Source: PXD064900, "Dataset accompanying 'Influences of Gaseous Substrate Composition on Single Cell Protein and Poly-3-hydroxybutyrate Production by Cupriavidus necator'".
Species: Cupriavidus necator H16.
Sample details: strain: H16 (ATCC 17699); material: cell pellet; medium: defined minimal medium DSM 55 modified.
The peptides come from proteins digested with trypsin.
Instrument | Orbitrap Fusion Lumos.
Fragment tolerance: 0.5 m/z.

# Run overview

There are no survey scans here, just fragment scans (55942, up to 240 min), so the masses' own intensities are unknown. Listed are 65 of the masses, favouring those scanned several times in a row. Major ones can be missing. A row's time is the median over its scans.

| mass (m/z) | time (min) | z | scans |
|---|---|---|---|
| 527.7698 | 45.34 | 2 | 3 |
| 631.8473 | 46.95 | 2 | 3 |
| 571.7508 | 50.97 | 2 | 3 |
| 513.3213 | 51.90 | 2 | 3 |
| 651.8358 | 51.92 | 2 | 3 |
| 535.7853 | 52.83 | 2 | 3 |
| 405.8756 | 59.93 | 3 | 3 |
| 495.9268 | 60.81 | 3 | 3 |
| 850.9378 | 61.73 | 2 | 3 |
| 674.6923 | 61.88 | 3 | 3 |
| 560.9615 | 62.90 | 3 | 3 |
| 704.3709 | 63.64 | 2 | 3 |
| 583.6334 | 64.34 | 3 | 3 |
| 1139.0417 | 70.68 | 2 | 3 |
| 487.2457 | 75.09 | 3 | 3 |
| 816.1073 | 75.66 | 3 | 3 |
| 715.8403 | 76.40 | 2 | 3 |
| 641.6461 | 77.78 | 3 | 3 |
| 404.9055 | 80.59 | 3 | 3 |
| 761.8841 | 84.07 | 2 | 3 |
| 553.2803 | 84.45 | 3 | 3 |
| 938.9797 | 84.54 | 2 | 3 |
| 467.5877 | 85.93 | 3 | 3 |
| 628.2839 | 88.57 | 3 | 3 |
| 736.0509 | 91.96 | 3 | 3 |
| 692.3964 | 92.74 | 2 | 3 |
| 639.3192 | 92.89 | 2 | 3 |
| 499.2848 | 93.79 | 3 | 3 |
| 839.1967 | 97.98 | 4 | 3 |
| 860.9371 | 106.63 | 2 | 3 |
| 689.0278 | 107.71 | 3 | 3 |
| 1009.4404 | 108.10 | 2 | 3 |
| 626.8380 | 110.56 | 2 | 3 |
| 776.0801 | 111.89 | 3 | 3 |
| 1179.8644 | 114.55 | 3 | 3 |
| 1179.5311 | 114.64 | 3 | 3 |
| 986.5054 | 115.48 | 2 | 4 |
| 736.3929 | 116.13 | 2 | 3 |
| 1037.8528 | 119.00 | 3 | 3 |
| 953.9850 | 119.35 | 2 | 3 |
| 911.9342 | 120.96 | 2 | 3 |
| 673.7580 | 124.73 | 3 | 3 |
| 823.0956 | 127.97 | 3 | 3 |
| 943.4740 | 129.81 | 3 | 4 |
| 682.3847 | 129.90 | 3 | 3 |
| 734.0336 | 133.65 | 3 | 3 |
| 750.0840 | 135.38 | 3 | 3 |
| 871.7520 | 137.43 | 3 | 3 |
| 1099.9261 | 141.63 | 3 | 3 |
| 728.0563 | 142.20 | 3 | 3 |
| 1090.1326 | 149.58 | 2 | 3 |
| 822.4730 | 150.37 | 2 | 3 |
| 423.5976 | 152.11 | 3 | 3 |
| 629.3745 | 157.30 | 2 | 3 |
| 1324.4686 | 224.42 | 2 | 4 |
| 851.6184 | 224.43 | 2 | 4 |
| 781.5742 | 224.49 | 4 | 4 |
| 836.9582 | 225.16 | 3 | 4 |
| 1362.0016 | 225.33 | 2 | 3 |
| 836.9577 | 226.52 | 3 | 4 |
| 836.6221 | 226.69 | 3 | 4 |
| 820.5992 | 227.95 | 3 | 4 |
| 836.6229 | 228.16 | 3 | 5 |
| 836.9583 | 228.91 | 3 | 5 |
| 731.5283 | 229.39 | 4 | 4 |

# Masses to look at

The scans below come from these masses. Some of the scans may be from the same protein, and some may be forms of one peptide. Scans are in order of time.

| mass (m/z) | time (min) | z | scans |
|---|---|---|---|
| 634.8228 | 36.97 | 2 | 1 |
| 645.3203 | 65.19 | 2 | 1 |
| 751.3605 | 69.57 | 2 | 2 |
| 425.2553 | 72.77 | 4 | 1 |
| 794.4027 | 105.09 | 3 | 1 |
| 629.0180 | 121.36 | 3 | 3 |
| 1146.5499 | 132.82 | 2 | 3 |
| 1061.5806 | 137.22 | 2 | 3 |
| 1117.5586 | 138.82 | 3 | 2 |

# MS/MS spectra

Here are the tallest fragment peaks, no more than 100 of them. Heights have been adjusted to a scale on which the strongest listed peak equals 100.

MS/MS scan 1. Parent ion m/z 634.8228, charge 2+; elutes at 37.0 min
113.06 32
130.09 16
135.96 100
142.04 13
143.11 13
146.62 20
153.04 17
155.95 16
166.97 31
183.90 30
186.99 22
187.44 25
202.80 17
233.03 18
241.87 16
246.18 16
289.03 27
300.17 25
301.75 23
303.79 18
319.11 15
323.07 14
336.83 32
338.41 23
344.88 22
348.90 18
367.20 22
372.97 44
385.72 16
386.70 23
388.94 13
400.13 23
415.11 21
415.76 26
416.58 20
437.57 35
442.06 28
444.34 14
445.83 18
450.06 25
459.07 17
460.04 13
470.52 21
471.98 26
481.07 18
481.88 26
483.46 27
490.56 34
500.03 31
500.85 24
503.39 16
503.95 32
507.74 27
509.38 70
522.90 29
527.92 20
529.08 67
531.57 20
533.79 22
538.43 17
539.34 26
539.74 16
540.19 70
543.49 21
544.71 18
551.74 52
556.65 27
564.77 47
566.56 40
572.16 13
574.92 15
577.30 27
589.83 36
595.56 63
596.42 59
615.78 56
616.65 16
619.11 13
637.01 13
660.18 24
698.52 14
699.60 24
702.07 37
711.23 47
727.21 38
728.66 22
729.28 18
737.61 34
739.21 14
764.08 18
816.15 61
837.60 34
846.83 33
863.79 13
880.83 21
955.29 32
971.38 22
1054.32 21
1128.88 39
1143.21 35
Ranked matches: unidentified

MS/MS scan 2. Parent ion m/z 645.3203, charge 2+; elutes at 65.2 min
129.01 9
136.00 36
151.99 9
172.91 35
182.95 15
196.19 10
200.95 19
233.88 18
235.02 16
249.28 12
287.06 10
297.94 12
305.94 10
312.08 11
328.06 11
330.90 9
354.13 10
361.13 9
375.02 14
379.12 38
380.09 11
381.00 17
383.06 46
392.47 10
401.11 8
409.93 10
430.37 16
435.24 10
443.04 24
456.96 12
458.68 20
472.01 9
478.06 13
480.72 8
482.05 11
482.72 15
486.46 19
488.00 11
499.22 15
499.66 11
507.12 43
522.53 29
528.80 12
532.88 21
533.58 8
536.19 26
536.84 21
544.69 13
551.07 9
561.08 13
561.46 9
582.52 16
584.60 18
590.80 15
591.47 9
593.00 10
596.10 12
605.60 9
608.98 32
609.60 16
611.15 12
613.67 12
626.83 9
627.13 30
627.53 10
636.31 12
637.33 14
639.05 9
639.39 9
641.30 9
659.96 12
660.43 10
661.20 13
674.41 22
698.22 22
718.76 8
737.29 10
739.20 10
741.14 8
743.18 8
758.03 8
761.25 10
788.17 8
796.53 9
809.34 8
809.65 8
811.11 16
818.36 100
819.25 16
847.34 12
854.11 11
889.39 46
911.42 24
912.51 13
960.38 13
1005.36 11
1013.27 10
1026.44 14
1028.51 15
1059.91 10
Ranked matches:
1) EAEAAGSALDLSR: very strong
Explained peaks:
ion	m/z
y3	375.02
y6	674.41
y7	761.25
y8	818.36
y9	889.39
y10	960.38
b2	200.95
b4	401.11
b5	472.01
b11	1028.51
b2-18	182.95
b3-18	312.08
b4-18	383.06
a2	172.91
prec-18^2	636.31
y8 isotope	819.25

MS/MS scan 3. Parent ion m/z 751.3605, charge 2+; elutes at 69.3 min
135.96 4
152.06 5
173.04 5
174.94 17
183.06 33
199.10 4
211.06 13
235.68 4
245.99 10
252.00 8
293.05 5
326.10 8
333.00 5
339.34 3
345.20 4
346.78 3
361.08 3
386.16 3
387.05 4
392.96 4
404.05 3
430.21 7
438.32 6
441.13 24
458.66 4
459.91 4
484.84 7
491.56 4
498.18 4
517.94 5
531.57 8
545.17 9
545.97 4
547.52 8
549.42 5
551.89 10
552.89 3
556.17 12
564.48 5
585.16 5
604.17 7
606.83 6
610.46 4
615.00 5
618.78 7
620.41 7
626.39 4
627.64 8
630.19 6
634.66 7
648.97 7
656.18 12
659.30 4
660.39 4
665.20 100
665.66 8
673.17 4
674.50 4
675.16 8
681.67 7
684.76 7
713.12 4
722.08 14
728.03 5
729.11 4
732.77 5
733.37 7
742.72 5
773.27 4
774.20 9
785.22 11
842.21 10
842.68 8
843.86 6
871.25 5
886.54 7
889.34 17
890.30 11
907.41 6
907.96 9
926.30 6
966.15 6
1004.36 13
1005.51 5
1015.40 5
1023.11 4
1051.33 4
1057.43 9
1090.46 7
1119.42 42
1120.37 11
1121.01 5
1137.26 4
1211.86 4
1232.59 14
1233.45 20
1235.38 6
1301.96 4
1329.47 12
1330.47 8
Ranked matches:
1) ATPLDDDTQDAIAR: very strong
Explained peaks:
ion	m/z
y1	174.94
y2	245.99
y4	430.21
y5	545.17
y6	673.17
y7	774.20
y8	889.34
y9	1004.36
y10	1119.42
y11	1232.59
y12	1329.47
y12^2	665.20
b2	173.04
b5	498.18
y8-18	871.25
b3-18	252.00
a6	585.16
y6-17 or y12-18^2	656.18
y8 isotope	890.30
y9 isotope	1005.51
y10 isotope	1120.37
y12 isotope	1330.47

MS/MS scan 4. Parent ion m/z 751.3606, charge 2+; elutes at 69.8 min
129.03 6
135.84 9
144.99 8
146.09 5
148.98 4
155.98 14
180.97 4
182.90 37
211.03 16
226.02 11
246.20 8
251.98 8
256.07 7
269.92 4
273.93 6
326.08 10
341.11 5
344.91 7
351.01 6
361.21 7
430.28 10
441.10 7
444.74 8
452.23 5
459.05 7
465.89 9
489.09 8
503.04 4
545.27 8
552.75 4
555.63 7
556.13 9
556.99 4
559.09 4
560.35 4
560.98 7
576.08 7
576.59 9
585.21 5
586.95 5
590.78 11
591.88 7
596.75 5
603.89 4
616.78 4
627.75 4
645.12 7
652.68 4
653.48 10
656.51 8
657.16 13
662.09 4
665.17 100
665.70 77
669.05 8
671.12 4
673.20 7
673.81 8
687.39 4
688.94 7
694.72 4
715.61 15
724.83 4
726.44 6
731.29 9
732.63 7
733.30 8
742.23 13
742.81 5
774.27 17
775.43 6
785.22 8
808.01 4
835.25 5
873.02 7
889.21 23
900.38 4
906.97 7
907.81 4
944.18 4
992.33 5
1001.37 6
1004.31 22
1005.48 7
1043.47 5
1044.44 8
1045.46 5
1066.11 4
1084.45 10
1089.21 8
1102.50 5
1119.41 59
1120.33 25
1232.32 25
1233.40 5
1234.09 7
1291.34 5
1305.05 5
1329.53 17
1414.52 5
The same precursor as scan 3. The peaks in common include scan 3's y6, y7, y8, y9, y10, y11, y12 and y12^2.
Ranked matches:
1) ATPLDDDTQDAIAR: very strong
Explained peaks:
ion	m/z
y4	430.28
y5	545.27
y6	673.20
y7	774.27
y8	889.21
y9	1004.31
y10	1119.41
y11	1232.32
y12	1329.53
y12^2	665.17
y13^2	715.61
y3-18	341.11
b2-17	155.98
b3-18	251.98
a2	144.99
a6	585.21
prec-18^2	742.23
y7 isotope	775.43
y9 isotope	1005.48
y10 isotope	1120.33
y11 isotope	1233.40

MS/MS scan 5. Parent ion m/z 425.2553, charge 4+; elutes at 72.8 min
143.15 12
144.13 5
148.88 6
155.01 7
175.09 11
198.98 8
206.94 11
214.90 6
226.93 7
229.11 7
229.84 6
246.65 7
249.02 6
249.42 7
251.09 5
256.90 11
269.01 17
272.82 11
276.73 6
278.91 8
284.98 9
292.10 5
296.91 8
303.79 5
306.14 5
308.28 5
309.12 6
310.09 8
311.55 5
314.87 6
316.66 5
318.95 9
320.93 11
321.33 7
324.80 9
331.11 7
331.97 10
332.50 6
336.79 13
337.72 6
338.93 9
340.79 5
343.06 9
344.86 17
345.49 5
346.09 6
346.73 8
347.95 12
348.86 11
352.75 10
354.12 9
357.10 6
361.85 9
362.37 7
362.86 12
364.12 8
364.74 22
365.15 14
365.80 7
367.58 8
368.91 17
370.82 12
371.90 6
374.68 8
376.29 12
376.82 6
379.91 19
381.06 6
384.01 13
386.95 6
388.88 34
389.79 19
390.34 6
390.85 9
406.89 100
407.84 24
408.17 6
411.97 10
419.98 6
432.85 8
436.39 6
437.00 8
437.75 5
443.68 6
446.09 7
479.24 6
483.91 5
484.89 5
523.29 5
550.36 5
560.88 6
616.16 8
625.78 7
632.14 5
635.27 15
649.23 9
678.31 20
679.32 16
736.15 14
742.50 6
Ranked matches: none found

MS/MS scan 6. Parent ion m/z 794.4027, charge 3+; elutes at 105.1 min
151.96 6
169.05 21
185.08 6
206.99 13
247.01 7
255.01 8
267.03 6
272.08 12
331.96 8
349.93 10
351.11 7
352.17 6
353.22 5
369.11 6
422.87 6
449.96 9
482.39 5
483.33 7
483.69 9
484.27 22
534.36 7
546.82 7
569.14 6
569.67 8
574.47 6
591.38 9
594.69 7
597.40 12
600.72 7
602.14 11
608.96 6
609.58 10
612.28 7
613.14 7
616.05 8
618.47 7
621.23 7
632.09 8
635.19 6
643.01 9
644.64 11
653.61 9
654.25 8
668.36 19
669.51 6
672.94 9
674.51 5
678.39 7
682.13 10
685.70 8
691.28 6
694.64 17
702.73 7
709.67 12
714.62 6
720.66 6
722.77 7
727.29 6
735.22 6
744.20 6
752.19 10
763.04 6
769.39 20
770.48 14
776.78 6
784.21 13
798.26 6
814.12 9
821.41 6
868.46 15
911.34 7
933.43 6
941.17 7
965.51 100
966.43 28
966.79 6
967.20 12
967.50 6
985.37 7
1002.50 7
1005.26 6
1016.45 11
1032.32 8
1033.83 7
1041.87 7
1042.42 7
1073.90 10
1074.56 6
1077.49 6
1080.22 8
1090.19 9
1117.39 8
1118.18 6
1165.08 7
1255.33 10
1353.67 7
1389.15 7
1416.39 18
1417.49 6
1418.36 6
Ranked matches:
1) FSDVDNRGQM[+15.9949]SYPVTAIVIPR: very strong
Explained peaks:
ion	m/z
y2	272.08
y4	484.27
y5	597.40
y6	668.36
y7	769.39
y8	868.46
y9	965.51
y9^2	483.69
y12^2	682.13
y18^2	1016.45
y19^2	1073.90
y20^2	1117.39
b3	349.93
b12	1416.39
y2-17	255.01
y12-18^2	672.94
b3-18	331.96
a2	206.99
y6 isotope	669.51
y9 isotope	966.43
b12 isotope	1417.49

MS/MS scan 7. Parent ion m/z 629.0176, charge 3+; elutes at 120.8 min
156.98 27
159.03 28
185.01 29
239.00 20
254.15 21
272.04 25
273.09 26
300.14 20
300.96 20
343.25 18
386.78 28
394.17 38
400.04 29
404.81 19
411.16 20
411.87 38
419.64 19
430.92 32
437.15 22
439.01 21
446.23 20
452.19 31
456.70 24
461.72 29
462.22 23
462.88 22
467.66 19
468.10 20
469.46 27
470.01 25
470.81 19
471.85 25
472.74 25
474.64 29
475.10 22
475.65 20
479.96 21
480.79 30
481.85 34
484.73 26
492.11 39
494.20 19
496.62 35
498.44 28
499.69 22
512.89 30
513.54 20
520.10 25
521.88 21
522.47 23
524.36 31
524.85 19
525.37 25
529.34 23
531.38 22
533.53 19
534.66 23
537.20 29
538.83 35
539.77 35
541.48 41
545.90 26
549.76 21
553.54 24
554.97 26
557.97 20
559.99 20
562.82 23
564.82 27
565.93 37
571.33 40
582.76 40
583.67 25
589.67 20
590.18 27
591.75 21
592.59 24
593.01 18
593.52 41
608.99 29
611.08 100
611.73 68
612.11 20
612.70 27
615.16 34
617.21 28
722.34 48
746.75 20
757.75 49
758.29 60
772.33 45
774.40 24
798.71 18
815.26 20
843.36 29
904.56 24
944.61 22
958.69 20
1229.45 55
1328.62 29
Ranked matches:
1) LASVADVGDTIAGVKEALR: very strong
Explained peaks:
ion	m/z
y7	772.33
y8	843.36
y12	1229.45
y12^2	615.16
y13	1328.62
y14^2	722.34
y15^2	758.29
y16^3	538.83
b2	185.01
b3	272.04
b11^2	521.88
b3-18	254.15
y10^2 or a6	529.34

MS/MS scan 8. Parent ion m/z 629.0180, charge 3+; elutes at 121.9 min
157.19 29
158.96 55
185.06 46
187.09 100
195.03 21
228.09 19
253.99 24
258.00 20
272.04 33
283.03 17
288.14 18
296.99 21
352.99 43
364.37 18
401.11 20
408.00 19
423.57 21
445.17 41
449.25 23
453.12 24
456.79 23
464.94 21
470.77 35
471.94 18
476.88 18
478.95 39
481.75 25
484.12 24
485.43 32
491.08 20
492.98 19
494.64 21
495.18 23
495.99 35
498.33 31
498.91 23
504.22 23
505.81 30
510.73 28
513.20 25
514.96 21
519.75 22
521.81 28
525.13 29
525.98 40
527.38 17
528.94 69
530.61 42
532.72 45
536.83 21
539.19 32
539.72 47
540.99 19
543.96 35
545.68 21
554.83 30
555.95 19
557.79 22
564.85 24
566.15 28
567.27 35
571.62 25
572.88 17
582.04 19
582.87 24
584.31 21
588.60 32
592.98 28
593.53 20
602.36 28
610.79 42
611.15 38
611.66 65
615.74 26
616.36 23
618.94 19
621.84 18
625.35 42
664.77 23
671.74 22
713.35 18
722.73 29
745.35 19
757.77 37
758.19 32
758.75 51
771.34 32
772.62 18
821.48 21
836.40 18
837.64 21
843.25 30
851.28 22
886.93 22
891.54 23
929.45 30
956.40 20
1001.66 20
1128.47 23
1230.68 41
Same precursor as scan 7. Shared peaks include scan 7's b2, b3, b11^2, y7 and y14^2.
Ranked matches:
1) LASVADVGDTIAGVKEALR: very strong
Explained peaks:
ion	m/z
y2	288.14
y5	616.36
y7	772.62
y9	956.40
y9^2	478.95
y12^2	615.74
y13^2	664.77
y14^2	722.73
y15^2	757.77
y15^3	505.81
y17^2	851.28
b2	185.06
b3	272.04
b8	713.35
b10	929.45
b11^2	521.81
a2 or y1-18	157.19

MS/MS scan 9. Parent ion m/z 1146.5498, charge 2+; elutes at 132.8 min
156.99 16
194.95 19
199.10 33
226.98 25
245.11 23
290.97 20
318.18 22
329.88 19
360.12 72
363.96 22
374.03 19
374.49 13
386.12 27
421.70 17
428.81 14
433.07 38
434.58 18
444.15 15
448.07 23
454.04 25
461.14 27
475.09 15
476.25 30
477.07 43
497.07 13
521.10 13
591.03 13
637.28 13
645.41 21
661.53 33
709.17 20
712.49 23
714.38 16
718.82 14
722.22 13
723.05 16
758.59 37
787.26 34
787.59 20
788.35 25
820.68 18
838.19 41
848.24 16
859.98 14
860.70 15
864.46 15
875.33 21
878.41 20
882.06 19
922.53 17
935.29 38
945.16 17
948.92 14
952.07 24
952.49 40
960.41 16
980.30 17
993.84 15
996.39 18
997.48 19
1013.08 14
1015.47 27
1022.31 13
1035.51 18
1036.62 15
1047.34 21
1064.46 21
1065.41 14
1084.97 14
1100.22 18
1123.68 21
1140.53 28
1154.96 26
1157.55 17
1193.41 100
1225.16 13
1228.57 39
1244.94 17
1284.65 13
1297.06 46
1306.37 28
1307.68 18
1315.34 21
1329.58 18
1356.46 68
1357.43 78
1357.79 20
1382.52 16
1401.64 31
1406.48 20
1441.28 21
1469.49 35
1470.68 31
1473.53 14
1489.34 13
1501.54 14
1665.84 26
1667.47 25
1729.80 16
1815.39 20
Ranked matches:
1) TPFDTM[+15.9949]LIYENYPVDSTLR isolated at M+1: very strong
Explained peaks:
ion	m/z
y4	476.25
y5	591.03
y7	787.26
y9	1064.46
y10	1193.41
y11	1356.46
y12	1469.49
y14	1729.80
b2	199.10
b4	461.14
b6	709.17
b8	935.29
y1-18	156.99
a3	318.18
a4	433.07
y9-17 or y17^2	1047.34
y9 isotope	1065.41
y12 isotope	1470.68

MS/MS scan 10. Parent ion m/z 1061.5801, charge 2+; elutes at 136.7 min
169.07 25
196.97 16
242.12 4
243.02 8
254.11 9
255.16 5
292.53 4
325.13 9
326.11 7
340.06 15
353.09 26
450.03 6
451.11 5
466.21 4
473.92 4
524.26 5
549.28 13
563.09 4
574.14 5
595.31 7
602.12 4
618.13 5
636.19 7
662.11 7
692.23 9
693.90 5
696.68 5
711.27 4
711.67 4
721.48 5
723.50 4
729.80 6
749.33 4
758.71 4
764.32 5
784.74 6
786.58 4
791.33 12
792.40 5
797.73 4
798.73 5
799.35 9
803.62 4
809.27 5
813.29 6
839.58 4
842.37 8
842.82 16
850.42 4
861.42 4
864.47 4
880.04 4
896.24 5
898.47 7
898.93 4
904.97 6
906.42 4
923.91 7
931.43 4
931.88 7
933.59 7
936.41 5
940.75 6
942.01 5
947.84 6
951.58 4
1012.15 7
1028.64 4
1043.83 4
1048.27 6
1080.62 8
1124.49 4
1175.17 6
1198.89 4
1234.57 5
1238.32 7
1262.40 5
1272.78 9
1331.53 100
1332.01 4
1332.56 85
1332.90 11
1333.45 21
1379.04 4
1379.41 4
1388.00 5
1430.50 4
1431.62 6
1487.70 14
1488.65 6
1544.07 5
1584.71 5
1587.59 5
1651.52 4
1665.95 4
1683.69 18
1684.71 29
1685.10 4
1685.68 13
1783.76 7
Ranked matches:
1) LEPVPVGVPGELYLGGEGLAR: strong
Explained peaks:
ion	m/z
y6	602.12
y12	1234.57
y13	1331.53
y15	1487.70
y17	1683.69
y17^2	842.82
b2	243.02
b3	340.06
b7	692.23
b8	791.33
b8 isotope	792.40
y15 isotope	1488.65

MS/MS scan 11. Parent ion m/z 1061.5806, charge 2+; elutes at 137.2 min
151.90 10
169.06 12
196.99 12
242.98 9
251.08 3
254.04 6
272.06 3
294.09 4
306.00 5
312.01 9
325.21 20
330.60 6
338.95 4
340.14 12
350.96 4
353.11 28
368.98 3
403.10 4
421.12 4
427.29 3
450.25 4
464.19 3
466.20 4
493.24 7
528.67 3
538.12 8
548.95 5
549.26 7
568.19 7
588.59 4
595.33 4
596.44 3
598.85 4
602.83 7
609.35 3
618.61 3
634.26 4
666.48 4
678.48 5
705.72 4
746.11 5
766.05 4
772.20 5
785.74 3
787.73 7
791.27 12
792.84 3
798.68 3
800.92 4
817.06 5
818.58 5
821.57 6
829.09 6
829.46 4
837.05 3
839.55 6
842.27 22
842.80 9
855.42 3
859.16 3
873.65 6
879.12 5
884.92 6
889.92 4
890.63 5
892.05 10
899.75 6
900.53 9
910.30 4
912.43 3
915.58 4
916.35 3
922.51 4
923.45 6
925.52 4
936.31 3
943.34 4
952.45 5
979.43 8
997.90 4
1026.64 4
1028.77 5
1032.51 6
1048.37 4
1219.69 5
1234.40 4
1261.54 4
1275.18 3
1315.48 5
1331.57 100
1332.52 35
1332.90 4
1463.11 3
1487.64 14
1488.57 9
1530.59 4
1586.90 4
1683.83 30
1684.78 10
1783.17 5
Same precursor as scan 10. The peaks in common include that scan's b2, b3, b8, y13, y15 and y17.
Ranked matches:
1) LEPVPVGVPGELYLGGEGLAR: strong
Explained peaks:
ion	m/z
y8	772.20
y10	1048.37
y13	1331.57
y15	1487.64
y17	1683.83
y17^2	842.27
y18^2	892.05
b2	242.98
b3	340.14
b8	791.27
b4-18	421.12
a3	312.01
y13 isotope	1332.52
y15 isotope	1488.57
y17 isotope	1684.78

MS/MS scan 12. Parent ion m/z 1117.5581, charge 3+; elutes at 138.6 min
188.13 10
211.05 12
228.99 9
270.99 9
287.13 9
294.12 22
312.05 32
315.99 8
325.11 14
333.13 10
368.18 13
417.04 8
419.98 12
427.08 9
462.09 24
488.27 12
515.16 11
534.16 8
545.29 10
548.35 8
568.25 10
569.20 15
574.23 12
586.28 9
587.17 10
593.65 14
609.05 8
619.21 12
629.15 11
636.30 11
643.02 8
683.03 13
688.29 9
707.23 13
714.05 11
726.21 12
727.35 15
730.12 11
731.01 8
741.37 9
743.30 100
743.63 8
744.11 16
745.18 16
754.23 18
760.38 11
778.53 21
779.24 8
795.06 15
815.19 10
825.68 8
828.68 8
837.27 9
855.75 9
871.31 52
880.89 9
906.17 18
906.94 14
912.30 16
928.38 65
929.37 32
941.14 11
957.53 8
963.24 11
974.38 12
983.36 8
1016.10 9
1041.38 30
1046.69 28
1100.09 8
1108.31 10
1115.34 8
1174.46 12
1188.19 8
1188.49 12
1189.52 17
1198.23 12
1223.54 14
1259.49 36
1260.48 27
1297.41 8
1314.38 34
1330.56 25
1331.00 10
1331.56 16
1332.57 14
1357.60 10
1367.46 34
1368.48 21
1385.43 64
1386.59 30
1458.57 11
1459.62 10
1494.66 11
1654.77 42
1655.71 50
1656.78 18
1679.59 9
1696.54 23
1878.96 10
Ranked matches:
1) VGGTAQDAANDDAGAAPLTPVQAAFLGQPLAEASR: strong
Explained peaks:
ion	m/z
y3	333.13
y4	462.09
y7	743.30
y8	871.31
y9	928.38
y10	1041.38
y11	1188.49
y12	1259.49
y13	1330.56
y14	1458.57
y15^2	779.24
y16	1654.77
b7	629.15
b12	1115.34
b15	1314.38
b16	1385.43
b19	1696.54
b23^2	1046.69
y3-17	315.99
y5-18	515.16
y7-17	726.21
b9-17	754.23
b15-17	1297.41
b16-18	1367.46
y19^2 or b11-17	983.36
y9 isotope	929.37
y12 isotope	1260.48
b16-18 isotope	1368.48
b16 isotope	1386.59
y14 isotope	1459.62
y16 isotope	1655.71

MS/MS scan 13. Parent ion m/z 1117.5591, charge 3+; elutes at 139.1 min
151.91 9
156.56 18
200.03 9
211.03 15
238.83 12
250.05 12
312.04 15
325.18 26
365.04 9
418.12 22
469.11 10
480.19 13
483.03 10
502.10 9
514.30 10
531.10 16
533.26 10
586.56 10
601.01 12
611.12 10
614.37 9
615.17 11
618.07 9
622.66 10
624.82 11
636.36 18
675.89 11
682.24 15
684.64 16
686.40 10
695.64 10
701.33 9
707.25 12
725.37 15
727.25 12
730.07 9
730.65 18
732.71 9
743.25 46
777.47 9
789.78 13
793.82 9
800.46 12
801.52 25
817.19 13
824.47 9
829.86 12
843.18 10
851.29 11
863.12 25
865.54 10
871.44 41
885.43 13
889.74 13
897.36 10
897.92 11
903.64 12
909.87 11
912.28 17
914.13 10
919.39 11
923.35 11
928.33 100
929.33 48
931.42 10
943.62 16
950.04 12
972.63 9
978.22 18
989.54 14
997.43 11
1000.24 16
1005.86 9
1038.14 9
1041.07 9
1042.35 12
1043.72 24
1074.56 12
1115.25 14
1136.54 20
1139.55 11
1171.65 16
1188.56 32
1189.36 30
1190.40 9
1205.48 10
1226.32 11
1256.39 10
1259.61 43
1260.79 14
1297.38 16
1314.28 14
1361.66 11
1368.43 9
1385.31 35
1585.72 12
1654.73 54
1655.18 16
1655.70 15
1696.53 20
The same precursor as scan 12. Shared peaks include that scan's b16, b19, y7, y8, y9, y11, y12 and y16.
Ranked matches:
1) VGGTAQDAANDDAGAAPLTPVQAAFLGQPLAEASR: strong
Explained peaks:
ion	m/z
y5	533.26
y7	743.25
y8	871.44
y9	928.33
y11	1188.56
y12	1259.61
y16	1654.73
y28^2	1361.66
b10	885.43
b11	1000.24
b12	1115.25
b15	1314.28
b16	1385.31
b19	1696.53
b20^2	897.36
b7-18	611.12
b8-18	682.24
b14-17	1226.32
b15-17	1297.38
b16-17	1368.43
y9 isotope	929.33
y12 isotope	1260.79

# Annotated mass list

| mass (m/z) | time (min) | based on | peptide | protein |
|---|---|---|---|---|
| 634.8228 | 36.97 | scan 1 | no label | - |
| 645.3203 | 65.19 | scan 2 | EAEAAGSALDLSR | Non-ribosomal peptide synthetase (A0AAE5ZJE7) |
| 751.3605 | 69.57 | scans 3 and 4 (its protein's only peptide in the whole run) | ATPLDDDTQDAIAR | DUF6630 domain-containing protein (Q0JYC4) (rests on one peptide) |
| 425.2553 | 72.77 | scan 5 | no label | - |
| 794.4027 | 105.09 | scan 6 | FSDVDNRGQM[+15.9949]SYPVTAIVIPR | Non-ribosomal peptide synthetase (A0AAE5ZJE7) |
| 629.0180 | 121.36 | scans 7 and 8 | LASVADVGDTIAGVKEALR | Non-ribosomal peptide synthetase (A0AAE5ZJE7) |
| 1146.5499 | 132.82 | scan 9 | TPFDTM[+15.9949]LIYENYPVDSTLR isolated at M+1 | Non-ribosomal peptide synthetase (A0AAE5ZJE7) |
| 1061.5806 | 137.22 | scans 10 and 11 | LEPVPVGVPGELYLGGEGLAR | Non-ribosomal peptide synthetase (A0AAE5ZJE7) |
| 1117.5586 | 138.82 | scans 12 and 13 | VGGTAQDAANDDAGAAPLTPVQAAFLGQPLAEASR | Non-ribosomal peptide synthetase (A0AAE5ZJE7) |

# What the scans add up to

- Scans 2, 6, 7, 8, 9, 10, 11, 12 and 13: 6 peptides of Non-ribosomal peptide synthetase (E6A55_27695, A0AAE5ZJE7). These scans cover residues 865-885, 1111-1145, 1393-1405, 1418-1436, 1926-1944 and 1953-1973 of its 2031 residues.